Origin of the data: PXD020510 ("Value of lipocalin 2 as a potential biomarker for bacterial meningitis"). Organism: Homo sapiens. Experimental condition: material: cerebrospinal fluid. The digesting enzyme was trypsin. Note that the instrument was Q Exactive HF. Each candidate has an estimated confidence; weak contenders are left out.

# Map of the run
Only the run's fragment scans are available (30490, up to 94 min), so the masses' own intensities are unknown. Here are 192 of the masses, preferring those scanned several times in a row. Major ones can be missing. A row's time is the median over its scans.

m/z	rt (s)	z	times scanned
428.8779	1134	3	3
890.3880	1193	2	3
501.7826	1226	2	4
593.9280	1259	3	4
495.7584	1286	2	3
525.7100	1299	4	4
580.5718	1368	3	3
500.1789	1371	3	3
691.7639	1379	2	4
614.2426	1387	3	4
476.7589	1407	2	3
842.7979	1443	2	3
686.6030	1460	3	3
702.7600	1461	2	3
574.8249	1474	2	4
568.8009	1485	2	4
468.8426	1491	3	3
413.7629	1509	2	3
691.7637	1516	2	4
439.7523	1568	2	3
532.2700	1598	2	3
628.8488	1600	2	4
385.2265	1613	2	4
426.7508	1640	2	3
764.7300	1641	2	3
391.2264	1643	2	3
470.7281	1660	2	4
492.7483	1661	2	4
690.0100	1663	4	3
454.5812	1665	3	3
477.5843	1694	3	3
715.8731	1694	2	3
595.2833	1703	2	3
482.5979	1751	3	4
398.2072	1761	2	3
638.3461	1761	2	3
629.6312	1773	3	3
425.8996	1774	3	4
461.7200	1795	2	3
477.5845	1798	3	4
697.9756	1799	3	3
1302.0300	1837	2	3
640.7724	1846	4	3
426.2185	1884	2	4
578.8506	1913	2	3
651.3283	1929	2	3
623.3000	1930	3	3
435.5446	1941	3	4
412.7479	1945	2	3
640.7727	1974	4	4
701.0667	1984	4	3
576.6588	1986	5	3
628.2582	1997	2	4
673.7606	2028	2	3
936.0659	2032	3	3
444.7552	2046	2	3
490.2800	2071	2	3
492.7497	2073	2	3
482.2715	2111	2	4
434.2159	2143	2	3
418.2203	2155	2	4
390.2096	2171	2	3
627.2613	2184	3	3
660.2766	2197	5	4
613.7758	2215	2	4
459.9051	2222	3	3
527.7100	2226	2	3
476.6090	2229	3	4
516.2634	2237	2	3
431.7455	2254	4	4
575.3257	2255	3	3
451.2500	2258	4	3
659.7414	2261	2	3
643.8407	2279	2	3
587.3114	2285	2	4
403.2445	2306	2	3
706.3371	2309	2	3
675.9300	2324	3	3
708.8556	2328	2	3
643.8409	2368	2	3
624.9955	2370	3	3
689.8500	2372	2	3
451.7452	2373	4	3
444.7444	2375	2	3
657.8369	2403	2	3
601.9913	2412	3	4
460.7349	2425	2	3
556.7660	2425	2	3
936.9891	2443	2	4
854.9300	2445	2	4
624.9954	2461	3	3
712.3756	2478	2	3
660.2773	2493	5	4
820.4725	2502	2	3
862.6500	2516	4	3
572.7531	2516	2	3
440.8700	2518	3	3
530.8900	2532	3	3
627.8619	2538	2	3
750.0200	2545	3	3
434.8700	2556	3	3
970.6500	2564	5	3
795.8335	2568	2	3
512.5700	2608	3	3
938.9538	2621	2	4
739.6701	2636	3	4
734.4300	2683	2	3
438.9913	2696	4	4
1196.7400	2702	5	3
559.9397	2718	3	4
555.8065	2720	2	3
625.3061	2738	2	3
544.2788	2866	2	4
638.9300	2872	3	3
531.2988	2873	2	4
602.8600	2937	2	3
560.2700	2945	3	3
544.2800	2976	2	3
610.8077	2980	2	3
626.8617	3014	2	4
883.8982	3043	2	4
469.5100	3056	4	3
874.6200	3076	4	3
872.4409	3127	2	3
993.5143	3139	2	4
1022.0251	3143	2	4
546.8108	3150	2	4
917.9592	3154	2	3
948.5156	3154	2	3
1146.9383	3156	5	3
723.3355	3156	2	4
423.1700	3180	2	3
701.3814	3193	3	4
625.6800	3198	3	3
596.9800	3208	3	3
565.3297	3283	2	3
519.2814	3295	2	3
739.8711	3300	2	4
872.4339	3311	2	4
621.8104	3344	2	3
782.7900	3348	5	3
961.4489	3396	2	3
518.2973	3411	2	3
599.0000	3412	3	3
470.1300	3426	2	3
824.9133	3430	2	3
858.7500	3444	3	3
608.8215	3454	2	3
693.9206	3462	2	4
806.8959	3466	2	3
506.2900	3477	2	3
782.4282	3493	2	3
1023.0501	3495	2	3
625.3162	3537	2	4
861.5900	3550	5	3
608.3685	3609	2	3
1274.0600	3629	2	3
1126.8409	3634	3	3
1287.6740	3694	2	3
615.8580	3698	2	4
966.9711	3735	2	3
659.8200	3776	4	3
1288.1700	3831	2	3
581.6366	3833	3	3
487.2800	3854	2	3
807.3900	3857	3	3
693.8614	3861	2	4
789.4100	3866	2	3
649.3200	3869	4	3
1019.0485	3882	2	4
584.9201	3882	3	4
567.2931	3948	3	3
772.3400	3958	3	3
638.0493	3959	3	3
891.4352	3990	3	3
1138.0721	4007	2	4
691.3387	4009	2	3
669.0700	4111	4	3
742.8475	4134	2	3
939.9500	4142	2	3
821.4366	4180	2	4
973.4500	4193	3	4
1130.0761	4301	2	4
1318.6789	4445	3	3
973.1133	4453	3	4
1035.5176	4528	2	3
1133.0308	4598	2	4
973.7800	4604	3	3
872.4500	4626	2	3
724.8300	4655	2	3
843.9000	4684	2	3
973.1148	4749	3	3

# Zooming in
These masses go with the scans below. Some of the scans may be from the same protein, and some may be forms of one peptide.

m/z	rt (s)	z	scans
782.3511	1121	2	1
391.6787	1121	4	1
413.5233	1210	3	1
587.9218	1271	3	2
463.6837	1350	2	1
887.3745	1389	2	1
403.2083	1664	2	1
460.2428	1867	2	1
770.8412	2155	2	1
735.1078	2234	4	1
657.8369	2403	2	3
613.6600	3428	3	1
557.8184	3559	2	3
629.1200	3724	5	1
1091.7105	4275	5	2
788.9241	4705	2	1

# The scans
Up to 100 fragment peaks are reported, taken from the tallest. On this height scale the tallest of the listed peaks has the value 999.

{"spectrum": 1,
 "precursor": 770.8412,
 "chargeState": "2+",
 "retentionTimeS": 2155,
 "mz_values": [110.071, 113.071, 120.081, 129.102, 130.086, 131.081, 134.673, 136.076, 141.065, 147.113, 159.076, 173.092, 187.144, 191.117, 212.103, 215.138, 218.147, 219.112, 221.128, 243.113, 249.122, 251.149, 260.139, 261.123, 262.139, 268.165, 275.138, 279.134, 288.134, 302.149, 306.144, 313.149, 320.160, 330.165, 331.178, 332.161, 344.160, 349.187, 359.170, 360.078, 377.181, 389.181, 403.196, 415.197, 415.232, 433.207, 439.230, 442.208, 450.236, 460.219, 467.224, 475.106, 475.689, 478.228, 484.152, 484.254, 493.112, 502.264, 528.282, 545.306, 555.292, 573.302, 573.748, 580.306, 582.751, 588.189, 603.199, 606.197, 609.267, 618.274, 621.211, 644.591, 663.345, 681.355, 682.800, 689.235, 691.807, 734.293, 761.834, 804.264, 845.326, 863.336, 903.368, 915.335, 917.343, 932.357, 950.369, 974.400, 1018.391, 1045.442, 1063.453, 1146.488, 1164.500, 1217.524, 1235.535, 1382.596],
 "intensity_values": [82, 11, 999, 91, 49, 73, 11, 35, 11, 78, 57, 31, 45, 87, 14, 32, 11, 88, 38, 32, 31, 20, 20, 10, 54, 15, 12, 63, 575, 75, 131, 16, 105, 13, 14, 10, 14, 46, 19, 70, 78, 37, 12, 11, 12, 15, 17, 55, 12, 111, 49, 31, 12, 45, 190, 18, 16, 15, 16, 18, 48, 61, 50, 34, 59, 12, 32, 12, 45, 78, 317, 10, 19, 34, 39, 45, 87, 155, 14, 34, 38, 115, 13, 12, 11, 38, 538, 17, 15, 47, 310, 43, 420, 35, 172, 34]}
Marked peaks:
110.071  immonium H
120.081  immonium F
129.102  y1-H2O
130.086  y1-NH3
131.081  a2
141.065  b2-H2O
147.113  y1
159.076  b2
173.092  internal AT
187.144  internal TL-CO
191.117  internal FA-CO
215.138  internal TL
219.112  internal FA
221.128  internal TF-CO
249.122  internal TF
251.149  internal LH
262.139  y2
288.134  b3-H2O
302.149  internal TFA-H2O
306.144  b3
320.160  internal TFA
330.165  internal LSE
349.187  a4
359.170  b4-H2O
360.078  internal HC[+119.0041]
377.181  b4
450.236  a5
460.219  b5-H2O
467.224  internal SELH
475.106  internal HC[+119.0041]D
475.689  y7++
478.228  b5
484.152  y3
573.302  b6-H2O
573.748  y9-H2O++
582.751  y9++
588.189  internal LHC[+119.0041]D
603.199  y4-H2O
609.267  y10-H2O++
618.274  y10++
621.211  y4
682.800  y11-H2O++
691.807  y11++
734.293  y5
761.834  p-H2O++
845.326  y6-H2O
863.336  y6
932.357  y7-H2O
950.369  y7
1045.442  y8-H2O
1063.453  y8
1146.488  y9-H2O
1164.500  y9
1217.524  y10-H2O
1235.535  y10
1382.596  y11
Sequence: GTFATLSELHC[+119.0041]DK [40%]

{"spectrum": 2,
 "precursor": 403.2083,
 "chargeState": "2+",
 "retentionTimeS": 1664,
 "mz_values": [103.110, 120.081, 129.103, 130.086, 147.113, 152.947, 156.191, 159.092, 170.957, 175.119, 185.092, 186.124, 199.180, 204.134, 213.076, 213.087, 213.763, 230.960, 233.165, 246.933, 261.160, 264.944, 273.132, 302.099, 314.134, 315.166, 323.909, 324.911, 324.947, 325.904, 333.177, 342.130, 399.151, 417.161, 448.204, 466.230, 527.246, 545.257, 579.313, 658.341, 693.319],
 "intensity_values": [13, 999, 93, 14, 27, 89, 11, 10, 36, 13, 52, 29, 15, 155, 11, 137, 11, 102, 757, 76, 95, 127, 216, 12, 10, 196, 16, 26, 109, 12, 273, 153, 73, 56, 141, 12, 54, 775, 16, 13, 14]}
Marked peaks:
120.081  immonium F
129.103  y1-H2O
130.086  y1-NH3
147.113  y1
185.092  internal PD-CO
186.124  y2-H2O
204.134  y2
213.087  internal PD
233.165  a2
261.160  b2
273.132  y5++
302.099  internal DEG
315.166  y3-H2O
333.177  y3
342.130  internal PDE
399.151  internal PDEG
448.204  y4
527.246  y5-H2O
545.257  y5
658.341  y6
Sequence: FLPDEGK [99%]

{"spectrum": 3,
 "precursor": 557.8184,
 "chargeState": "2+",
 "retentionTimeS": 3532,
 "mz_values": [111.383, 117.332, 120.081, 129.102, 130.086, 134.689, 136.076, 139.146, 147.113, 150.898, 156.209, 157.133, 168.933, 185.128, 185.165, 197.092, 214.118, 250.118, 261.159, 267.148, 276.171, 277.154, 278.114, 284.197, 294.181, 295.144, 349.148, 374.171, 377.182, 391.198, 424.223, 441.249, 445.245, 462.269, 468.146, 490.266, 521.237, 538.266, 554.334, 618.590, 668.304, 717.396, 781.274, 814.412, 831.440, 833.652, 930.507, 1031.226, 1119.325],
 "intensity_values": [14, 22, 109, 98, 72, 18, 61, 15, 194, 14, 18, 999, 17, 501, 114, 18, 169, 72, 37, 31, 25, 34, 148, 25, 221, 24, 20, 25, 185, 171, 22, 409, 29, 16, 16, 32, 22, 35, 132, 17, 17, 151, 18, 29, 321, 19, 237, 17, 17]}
Marked peaks:
120.081  immonium F
129.102  y1-H2O
130.086  y1-NH3
136.076  immonium Y
147.113  y1
157.133  a2
185.128  b2
214.118  internal VN
250.118  internal NY-CO
261.159  internal IF
267.148  internal FF-CO
276.171  y2-H2O
277.154  y2-NH3
278.114  internal NY
284.197  b3
294.181  y2
295.144  internal FF
377.182  internal VNY
391.198  internal NYI
424.223  y3-NH3
441.249  y3
490.266  internal LVNY
538.266  internal NYIF
554.334  y4
717.396  y5
814.412  y6-NH3
831.440  y6
930.507  y7
Sequence: ALVNYIFFK [99%]

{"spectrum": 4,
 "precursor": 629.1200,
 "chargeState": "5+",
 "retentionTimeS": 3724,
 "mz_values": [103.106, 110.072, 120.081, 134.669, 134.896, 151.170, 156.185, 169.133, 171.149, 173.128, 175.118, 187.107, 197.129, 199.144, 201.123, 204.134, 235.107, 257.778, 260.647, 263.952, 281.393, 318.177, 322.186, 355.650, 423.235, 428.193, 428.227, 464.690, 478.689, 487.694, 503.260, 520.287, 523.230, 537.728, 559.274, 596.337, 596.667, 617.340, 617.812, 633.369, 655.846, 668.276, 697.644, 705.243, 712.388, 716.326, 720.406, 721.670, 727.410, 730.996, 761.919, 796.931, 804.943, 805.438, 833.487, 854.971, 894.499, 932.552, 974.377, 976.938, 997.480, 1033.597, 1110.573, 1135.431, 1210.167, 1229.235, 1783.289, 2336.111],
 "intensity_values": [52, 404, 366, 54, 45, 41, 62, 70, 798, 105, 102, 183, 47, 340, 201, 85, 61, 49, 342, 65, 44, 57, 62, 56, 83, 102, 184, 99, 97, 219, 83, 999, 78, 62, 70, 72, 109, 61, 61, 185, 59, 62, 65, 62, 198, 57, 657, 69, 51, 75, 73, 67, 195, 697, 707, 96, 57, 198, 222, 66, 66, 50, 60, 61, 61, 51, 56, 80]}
Marked peaks:
110.072  immonium H
120.081  immonium F
169.133  internal PV-CO
173.128  internal VT-CO
175.118  y1
197.129  internal PV
201.123  internal VT
260.647  y4++
322.186  y2
423.235  y3
428.193  b8-H2O++
503.260  y4-NH3
520.287  y4
633.369  y5
720.406  y6
727.410  y13-H2O++
804.943  y14++
833.487  y7
894.499  y16-NH3++
932.552  y8
1033.597  y9
Sequence: SCRPNDVTCVFDPVHTISHTVISLPTFR [90%]

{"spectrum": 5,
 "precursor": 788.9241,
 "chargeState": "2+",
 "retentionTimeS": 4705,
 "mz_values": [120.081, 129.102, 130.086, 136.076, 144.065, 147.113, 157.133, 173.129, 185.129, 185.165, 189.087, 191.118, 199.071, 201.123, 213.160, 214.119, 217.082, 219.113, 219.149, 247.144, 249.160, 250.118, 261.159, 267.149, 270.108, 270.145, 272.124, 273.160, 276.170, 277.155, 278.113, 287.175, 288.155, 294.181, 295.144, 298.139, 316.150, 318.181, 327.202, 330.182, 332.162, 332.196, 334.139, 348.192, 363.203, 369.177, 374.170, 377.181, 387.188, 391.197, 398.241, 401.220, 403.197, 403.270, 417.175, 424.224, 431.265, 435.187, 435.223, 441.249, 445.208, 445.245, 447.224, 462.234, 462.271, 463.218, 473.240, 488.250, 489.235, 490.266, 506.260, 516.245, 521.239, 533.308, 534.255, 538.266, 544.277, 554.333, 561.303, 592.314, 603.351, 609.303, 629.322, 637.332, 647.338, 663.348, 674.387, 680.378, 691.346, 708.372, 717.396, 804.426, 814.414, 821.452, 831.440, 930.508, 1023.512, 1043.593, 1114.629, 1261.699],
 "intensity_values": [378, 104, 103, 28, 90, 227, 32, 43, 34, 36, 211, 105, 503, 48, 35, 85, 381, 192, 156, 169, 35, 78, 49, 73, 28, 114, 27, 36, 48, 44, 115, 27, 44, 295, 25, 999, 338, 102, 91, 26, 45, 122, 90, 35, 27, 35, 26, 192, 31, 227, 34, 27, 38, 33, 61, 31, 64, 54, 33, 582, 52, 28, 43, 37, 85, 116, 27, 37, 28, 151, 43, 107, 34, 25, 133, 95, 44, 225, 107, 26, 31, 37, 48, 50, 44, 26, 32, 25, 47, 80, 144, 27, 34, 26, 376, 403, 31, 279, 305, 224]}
Against scan 3, the neutral mass is about 462.21 Da heavier. Recurring here: that scan's y1, y2, y3, y4, y5, y6 and y7. Moved by the same mass: scan 3's b2 to 647.338 (b6 here).
Marked peaks:
120.081  immonium F
129.102  y1-H2O
130.086  y1-NH3
136.076  immonium Y
147.113  y1
157.133  internal AL-CO
173.129  internal TV-CO
185.129  internal AL
185.165  internal LV-CO
189.087  a2
191.118  internal FA-CO
199.071  b2-H2O
201.123  internal TV
213.160  internal LV
214.119  internal VN
217.082  b2
219.113  internal FA
219.149  internal VF-CO
247.144  internal VF
250.118  internal NY-CO
261.159  internal IF
267.149  internal FF-CO
276.170  y2-H2O
277.155  y2-NH3
278.113  internal NY
288.155  a3
294.181  y2
295.144  internal FF
298.139  b3-H2O
316.150  b3
318.181  internal VFA
327.202  internal LVN
330.182  internal TVF-H2O
332.196  internal FAL
348.192  internal TVF
377.181  internal VNY
391.197  internal NYI
398.241  internal ALVN
424.224  y3-NH3
431.265  internal VFAL
435.223  a4
441.249  y3
445.208  b4-H2O
463.218  b4
490.266  internal LVNY
506.260  a5
516.245  b5-H2O
534.255  b5
538.266  internal NYIF
554.333  y4
647.338  b6
717.396  y5
814.414  y6-NH3
831.440  y6
930.508  y7
1023.512  b9
1043.593  y8
1114.629  y9
1261.699  y10
Sequence: DTVFALVNYIFFK [99%]

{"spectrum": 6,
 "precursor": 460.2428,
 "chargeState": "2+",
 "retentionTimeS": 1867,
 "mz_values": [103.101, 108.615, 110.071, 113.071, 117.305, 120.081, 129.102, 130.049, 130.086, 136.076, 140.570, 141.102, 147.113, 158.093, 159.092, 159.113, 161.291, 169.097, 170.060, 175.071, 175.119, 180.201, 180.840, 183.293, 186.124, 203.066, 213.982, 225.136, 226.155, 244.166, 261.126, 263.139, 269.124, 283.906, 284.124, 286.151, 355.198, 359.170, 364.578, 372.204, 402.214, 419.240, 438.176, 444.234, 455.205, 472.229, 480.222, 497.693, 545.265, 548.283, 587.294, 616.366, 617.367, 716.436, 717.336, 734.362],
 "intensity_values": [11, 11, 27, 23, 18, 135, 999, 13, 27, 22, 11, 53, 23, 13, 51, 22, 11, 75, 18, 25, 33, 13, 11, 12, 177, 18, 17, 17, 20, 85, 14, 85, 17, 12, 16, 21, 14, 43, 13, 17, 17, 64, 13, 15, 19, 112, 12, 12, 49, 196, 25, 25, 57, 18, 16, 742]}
Marked peaks:
120.081  immonium F
159.092  immonium W
169.097  b2-NH3
186.124  b2
263.139  y2
286.151  internal ER
359.170  y5-NH3++
372.204  b3
402.214  y3-NH3
419.240  y3
472.229  internal WER
548.283  y4
717.336  y5-NH3
734.362  y5
Sequence: GKWERPF [90%]

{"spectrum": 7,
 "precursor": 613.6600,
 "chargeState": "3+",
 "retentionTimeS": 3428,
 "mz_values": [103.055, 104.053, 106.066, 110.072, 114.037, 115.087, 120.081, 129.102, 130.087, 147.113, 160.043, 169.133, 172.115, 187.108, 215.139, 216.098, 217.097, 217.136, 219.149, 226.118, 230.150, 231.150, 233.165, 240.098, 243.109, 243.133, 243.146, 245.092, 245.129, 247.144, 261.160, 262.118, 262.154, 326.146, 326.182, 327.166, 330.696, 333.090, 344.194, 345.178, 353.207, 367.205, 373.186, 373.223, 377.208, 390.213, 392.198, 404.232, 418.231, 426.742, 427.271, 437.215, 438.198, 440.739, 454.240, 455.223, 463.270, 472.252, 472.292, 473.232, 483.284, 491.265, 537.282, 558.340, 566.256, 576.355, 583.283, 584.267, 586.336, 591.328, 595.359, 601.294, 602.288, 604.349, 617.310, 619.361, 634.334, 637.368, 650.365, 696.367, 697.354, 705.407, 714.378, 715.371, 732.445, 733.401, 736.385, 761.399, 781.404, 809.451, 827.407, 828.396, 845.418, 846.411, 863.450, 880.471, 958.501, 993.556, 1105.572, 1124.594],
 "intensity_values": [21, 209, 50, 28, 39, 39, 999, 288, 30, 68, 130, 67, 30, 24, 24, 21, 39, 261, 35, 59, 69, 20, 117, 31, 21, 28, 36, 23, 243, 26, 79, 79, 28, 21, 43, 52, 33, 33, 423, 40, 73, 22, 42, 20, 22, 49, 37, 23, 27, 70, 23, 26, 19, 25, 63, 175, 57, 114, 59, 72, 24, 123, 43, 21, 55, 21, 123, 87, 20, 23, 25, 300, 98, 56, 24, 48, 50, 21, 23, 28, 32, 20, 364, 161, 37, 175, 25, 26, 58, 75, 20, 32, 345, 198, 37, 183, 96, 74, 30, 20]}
Marked peaks:
104.053  immonium M
120.081  immonium F
129.102  y1-H2O
130.087  y1-NH3
147.113  y1
230.150  y2-H2O
245.092  b2-NH3
262.118  b2
327.166  y3-H2O
344.194  internal PFV
345.178  y3
367.205  b6++
373.186  b3-NH3
373.223  internal KPF
390.213  b3
392.198  internal FLM
440.739  b7++
455.223  y4-H2O
472.292  internal KPFV
473.232  y4
491.265  internal PFVF
584.267  y5-H2O
604.349  internal PFVFL
617.310  b5-NH3
634.334  b5
697.354  y6-H2O
705.407  a6
733.401  b6
828.396  y7-H2O
863.450  b7-NH3
880.471  b7
993.556  b8
1124.594  b9
Sequence: FNKPFVFLMIEQN[Ammonia-loss]TK [70%]

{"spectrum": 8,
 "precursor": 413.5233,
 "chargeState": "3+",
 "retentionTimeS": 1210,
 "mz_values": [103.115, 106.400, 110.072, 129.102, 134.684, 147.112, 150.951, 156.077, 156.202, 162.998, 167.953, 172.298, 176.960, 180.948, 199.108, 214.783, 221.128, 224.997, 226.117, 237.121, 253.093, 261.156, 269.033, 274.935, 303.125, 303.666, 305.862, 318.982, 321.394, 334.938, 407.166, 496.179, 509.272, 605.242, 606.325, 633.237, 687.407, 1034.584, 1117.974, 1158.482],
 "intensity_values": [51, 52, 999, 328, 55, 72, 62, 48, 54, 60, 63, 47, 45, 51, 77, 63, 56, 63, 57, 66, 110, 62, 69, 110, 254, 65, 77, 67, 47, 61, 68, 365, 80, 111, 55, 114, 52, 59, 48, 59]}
Marked peaks:
110.072  immonium H
129.102  y1-H2O
147.112  y1
199.108  internal PT
253.093  b2
261.156  y2
303.666  y5++
407.166  b7-H2O++
496.179  b4
509.272  y4
605.242  a5
606.325  y5
633.237  b5
Sequence: HDQDHPTFNK [99%]

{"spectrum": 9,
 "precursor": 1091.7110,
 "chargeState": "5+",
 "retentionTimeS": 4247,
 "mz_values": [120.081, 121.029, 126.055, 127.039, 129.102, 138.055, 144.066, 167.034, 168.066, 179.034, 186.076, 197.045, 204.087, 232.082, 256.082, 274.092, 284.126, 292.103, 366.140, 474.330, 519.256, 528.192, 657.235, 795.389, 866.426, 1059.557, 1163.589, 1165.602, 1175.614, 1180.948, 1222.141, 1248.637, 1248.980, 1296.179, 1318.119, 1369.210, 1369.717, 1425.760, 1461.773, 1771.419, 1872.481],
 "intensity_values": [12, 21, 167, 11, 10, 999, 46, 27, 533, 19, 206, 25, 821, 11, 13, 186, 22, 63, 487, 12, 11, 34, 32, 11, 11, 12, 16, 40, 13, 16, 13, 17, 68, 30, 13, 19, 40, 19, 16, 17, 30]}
Marked peaks:
120.081  immonium F
129.102  y1-H2O
138.055  HexNAc fragment oxonium
144.066  HexNAc fragment oxonium
168.066  HexNAc-2H2O oxonium
186.076  HexNAc-H2O oxonium
204.087  HexNAc oxonium
274.092  NeuAc-H2O oxonium
292.103  NeuAc oxonium
366.140  HexHexNAc oxonium
474.330  y4
519.256  b5
528.192  Hex2HexNAc oxonium
657.235  HexHexNAcNeuAc oxonium
1059.557  y18++
1165.602  y20++
1180.948  Y0+++
1222.141  y21++
1248.637  Y1+++
1248.980  Y1+++ isotope
1369.210  y23++
1369.717  y23++ isotope
1425.760  y12
1872.481  Y1++
Sequence: YLGN[Glycan:HexNAc4Hex5NeuAc1]ATAIFFLPDEGKLQHLENELTHDIITK [90%]

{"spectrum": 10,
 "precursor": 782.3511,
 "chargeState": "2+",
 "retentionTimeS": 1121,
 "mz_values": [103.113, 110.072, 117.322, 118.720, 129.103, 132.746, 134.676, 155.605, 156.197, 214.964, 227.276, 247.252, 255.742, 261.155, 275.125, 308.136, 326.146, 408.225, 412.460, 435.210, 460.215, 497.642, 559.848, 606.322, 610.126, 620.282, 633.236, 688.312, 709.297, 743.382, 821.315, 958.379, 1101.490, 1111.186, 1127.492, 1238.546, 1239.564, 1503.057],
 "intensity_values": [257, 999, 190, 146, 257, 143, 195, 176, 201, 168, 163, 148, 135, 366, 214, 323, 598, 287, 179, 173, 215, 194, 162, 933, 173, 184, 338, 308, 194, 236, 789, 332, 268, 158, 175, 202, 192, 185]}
Compared with scan 8, the neutral mass is about 325.14 Da heavier. Recurring here: scan 8's y2 and y5. Shifted by that mass: that scan's b4 to 821.315 (b7 here), b5 to 958.379 (b8 here).
Marked peaks:
110.072  immonium H
129.103  y1-H2O
261.155  y2
275.125  internal HH
308.136  b3-H2O
326.146  b3
408.225  y3
460.215  internal PTFN
606.322  y5
688.312  y11++
709.297  b12++
743.382  y6
821.315  b7
958.379  b8
1101.490  y9
1238.546  y10
Sequence: TSHHDQDHPTFNK [99%]

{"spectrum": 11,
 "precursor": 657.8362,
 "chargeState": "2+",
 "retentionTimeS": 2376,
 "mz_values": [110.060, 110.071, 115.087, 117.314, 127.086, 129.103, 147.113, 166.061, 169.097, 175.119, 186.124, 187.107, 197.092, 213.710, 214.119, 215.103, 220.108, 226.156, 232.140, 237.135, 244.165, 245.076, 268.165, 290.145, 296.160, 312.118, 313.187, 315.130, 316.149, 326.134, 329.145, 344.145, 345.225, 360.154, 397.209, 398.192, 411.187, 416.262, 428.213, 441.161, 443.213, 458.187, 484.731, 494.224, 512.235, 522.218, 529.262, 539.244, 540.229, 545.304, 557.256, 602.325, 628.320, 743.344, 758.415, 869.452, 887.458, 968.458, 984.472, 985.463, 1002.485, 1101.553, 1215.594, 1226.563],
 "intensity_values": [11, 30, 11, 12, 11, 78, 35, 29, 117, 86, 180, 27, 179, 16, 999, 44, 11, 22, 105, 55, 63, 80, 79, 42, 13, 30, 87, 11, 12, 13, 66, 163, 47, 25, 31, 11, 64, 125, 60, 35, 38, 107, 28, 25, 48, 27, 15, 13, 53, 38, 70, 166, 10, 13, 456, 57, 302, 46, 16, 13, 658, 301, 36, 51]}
Marked peaks:
175.119  y1
186.124  a2
187.107  internal VD-CO
197.092  b2-NH3
214.119  b2
215.103  internal VD
232.140  y2
245.076  internal DE
296.160  b3-NH3
313.187  b3
315.130  internal GGEA
326.134  internal VDE-H2O
329.145  internal NVD
344.145  internal VDE
345.225  y3
411.187  b4-NH3
416.262  y4
428.213  b4
443.213  internal VDEV
458.187  internal NVDE
529.262  a5
539.244  b5-H2O
540.229  b5-NH3
545.304  y5
557.256  b5
602.325  y6
758.415  y8
869.452  y9-H2O
887.458  y9
984.472  y10-H2O
985.463  y10-NH3
1002.485  y10
1101.553  y11
1215.594  y12
Sequence: VNVDEVGGEALGR [99%]

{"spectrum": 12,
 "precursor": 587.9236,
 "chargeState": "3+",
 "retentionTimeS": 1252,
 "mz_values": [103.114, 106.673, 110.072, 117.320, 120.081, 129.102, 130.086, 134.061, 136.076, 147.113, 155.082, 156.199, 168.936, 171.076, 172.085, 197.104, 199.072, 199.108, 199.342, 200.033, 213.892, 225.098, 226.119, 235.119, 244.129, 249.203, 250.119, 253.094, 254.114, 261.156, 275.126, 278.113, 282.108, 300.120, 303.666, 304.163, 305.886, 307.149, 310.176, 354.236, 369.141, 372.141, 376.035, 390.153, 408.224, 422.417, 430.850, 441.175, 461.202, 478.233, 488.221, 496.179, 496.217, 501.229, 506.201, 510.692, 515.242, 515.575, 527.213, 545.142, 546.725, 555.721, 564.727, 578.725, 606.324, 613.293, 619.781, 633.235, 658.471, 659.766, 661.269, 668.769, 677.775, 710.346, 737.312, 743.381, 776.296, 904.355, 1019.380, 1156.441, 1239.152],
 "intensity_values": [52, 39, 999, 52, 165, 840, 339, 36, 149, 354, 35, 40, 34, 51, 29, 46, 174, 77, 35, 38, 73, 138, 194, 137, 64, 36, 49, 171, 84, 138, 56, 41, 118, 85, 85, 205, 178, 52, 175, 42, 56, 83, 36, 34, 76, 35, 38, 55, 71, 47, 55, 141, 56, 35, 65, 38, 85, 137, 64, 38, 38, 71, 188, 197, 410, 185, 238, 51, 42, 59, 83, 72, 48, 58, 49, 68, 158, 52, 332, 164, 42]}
Compared with scan 10, the neutral mass is about 198.06 Da heavier. The peaks in common include scan 10's y2, y3, y5 and y6. Shifted by that mass: scan 10's b7 to 1019.380 (b9 here), b8 to 1156.441 (b10 here).
Marked peaks:
110.072  immonium H
120.081  immonium F
129.102  y1-H2O
130.086  y1-NH3
147.113  y1
171.076  a2
197.104  internal SH-CO
199.072  b2
199.108  internal PT
225.098  internal SH
235.119  internal HP
244.129  y2-NH3
253.094  internal HD
261.156  y2
275.126  internal HH
282.108  b3-H2O
300.120  b3
303.666  y5++
369.141  b4-H2O
390.153  internal HHD
408.224  y3
488.221  y12+++
496.179  internal HDQD
506.201  b5-H2O
578.725  b10++
606.324  y5
619.781  y10++
661.269  b6
668.769  b12-H2O++
677.775  b12++
743.381  y6
776.296  b7
904.355  b8
1019.380  b9
1156.441  b10
Sequence: TD[Dehydrated]TSHHDQDHPTFNK [50%]; else T[Dehydrated]DTSHHDQDHPTFNK [35%]

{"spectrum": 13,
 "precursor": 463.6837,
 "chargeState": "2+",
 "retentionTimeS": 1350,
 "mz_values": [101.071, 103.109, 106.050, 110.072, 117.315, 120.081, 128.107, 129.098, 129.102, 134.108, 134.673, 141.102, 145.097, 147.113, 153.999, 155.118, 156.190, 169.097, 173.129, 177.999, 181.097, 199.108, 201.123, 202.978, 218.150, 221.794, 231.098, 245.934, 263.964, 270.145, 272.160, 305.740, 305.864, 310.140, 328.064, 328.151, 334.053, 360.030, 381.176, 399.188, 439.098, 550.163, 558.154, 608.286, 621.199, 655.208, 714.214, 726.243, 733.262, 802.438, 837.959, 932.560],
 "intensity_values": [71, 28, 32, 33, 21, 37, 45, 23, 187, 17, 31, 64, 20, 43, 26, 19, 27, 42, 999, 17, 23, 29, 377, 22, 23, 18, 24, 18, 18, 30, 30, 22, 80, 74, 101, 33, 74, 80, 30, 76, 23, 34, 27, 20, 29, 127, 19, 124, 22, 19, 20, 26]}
Marked peaks:
106.050  y1
141.102  internal AP-CO
169.097  internal AP
173.129  a2
181.097  internal PT-H2O
199.108  internal PT
201.123  b2
231.098  internal TE
270.145  internal APT
272.160  b3
310.140  internal PTE-H2O
328.064  y2
328.151  internal PTE
399.188  internal APTE
439.098  y3-H2O
550.163  internal PTEC[+119.0041]
558.154  y4
655.208  y5
726.243  y6
Sequence: TVAPTEC[+119.0041]S [40%]

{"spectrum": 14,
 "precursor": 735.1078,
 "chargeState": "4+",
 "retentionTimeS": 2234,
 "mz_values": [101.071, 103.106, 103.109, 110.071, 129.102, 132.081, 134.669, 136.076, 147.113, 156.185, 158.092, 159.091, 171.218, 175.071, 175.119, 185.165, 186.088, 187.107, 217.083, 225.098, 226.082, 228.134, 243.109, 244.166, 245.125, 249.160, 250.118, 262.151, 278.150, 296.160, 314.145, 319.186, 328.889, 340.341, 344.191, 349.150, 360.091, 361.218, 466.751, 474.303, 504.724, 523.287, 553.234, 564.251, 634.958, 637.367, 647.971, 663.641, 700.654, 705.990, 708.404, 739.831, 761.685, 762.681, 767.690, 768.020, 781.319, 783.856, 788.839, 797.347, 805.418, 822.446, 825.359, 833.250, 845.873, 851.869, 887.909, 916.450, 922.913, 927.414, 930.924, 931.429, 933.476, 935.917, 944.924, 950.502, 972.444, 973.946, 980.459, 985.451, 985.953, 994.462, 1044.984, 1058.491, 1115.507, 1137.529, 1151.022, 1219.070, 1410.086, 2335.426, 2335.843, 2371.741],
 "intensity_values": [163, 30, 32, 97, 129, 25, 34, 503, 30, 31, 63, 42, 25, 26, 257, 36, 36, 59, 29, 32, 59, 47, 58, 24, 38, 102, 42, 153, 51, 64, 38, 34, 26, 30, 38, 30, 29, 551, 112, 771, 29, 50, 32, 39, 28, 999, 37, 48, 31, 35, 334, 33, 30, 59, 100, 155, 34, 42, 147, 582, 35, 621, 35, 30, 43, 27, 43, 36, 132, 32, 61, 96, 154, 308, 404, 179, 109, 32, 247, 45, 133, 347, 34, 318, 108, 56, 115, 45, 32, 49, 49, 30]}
Marked peaks:
101.071  immonium Q
136.076  immonium Y
158.092  y1-NH3
159.091  immonium W
175.119  y1
186.088  internal NA
187.107  internal VS
217.083  internal DT
228.134  internal VQ
243.109  internal QN
245.125  y2-NH3
262.151  y2
278.150  internal PPT-H2O
296.160  internal PPT
314.145  internal QNA
319.186  y5++
344.191  y3-NH3
349.150  internal NAY
361.218  y3
466.751  y8-H2O++
474.303  y4
523.287  internal PPTVQ
564.251  b15+++
637.367  y5
705.990  b19+++
708.404  y6
767.690  b21+++
768.020  b21+++ isotope
788.839  b14-NH3++
797.347  b14++
805.418  y7-NH3
822.446  y7
845.873  b15++
916.450  y17-NH3++
933.476  y8-NH3
935.917  b17-H2O++
944.924  b17++
950.502  y8
985.451  b18-H2O++
985.953  b18-NH3++
994.462  b18++
1058.491  b19++
1115.507  b20++
1151.022  b21++
Sequence: WTGRP[+15.9949]TCRDTSCVNPPTVQNAYIVSR [20%]; else W[+15.9949]TGRPTCRDTSCVNPPTVQNAYIVSR [10%]

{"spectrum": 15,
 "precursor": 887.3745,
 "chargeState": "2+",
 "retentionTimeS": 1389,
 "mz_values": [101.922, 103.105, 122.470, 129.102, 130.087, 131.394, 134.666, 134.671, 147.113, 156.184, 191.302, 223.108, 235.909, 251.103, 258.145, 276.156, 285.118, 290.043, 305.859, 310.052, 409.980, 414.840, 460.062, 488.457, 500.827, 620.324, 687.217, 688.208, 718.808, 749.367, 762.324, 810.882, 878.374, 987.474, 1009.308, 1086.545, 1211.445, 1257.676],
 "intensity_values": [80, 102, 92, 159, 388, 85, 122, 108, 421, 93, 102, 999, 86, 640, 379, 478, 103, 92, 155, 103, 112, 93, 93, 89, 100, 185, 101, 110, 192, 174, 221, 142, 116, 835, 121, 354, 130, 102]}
Marked peaks:
129.102  y1-H2O
130.087  y1-NH3
147.113  y1
223.108  a2
251.103  b2
258.145  y2-H2O
276.156  y2
310.052  internal SC[+119.0041]
620.324  y6
688.208  b5
718.808  y12++
749.367  y7
762.324  y13++
878.374  p-H2O++
987.474  y9
1086.545  y10
1211.445  b10
Sequence: SYSC[+119.0041]QVTHEGSTVEK [40%]

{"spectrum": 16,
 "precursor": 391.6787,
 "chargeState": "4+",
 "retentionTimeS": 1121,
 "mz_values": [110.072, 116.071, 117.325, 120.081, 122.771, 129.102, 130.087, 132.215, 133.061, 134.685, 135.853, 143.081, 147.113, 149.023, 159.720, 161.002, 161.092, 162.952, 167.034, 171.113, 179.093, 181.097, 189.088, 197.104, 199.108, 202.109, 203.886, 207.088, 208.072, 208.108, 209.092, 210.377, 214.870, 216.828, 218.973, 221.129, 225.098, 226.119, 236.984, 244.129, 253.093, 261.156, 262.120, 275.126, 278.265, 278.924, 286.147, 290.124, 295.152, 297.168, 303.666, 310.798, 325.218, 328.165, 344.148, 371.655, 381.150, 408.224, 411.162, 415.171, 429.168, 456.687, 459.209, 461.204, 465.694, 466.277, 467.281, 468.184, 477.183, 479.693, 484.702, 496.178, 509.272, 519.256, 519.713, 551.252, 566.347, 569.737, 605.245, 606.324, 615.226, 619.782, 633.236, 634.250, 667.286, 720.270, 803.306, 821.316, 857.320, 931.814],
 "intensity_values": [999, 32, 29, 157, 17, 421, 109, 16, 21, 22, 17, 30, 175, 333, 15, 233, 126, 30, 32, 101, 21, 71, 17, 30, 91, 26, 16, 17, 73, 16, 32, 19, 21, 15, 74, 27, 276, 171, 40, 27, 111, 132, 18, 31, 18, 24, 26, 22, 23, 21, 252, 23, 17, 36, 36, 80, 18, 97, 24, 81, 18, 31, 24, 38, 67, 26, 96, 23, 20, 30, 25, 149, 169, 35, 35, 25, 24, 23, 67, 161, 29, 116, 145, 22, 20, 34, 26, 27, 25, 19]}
Same neutral mass as scan 10, in a different charge state and at about the same time. Recurring here: that scan's b7, y2, y3 and y5.
Marked peaks:
110.072  immonium H
120.081  immonium F
129.102  y1-H2O
130.087  y1-NH3
147.113  y1
161.092  a2
171.113  internal PT-CO
181.097  internal PT-H2O
189.088  b2
197.104  internal SH-CO
199.108  internal PT
207.088  internal SH-H2O
225.098  internal SH
244.129  y2-NH3
253.093  internal HD
261.156  y2
262.120  internal FN
275.126  internal HH
295.152  y5-NH3++
303.666  y5++
381.150  internal HDQ
408.224  y3
411.162  b7++
459.209  y11+++
477.183  internal SHHD
479.693  b8++
496.178  internal HDQD
509.272  y4
551.252  y9++
569.737  b10-H2O++
606.324  y5
619.782  y10++
803.306  b7-H2O
821.316  b7
Sequence: TSHHDQDHPTFNK [99%]

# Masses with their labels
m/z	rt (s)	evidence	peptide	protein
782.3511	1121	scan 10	TSHHDQDHPTFNK	SERPINA1
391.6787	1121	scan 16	TSHHDQDHPTFNK	SERPINA1
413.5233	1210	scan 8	HDQDHPTFNK	SERPINA1
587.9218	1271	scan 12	TD[Dehydrated]TSHHDQDHPTFNK (site uncertain)	SERPINA1
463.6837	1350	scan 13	TVAPTEC[+119.0041]S (only a guess)	Immunoglobulin lambda-1 light chain (P0DOX8) (or a close relative), if the peptide is right
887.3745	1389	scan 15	SYSC[+119.0041]QVTHEGSTVEK (only a guess)	Immunoglobulin lambda-1 light chain (P0DOX8) (or a close relative), if the peptide is right
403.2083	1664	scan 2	FLPDEGK	SERPINA1
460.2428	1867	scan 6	GKWERPF	SERPINA1
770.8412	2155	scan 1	GTFATLSELHC[+119.0041]DK (only a guess)	HBB (or a close relative), if the peptide is right
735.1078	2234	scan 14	WTGRP[+15.9949]TCRDTSCVNPPTVQNAYIVSR (only a guess)	CFH, if the peptide is right
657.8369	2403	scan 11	VNVDEVGGEALGR	HBB (or a close relative)
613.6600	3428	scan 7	FNKPFVFLMIEQN[Ammonia-loss]TK (uncertain)	SERPINA1, if the peptide is right
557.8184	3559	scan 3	ALVNYIFFK	SERPINA1
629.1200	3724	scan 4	SCRPNDVTCVFDPVHTISHTVISLPTFR	FBLN1
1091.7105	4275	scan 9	YLGN[Glycan:HexNAc4Hex5NeuAc1]ATAIFFLPDEGKLQHLENELTHDIITK	SERPINA1
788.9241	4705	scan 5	DTVFALVNYIFFK	SERPINA1

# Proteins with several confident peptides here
- Scans 2, 3, 5, 6, 8, 9, 10, 12 and 16: 8 peptides of Alpha-1-antitrypsin (SERPINA1, P01009). These scans cover residues 35-49, 203-222 and 268-298 of its 418 residues. Scan 7 may belong here too.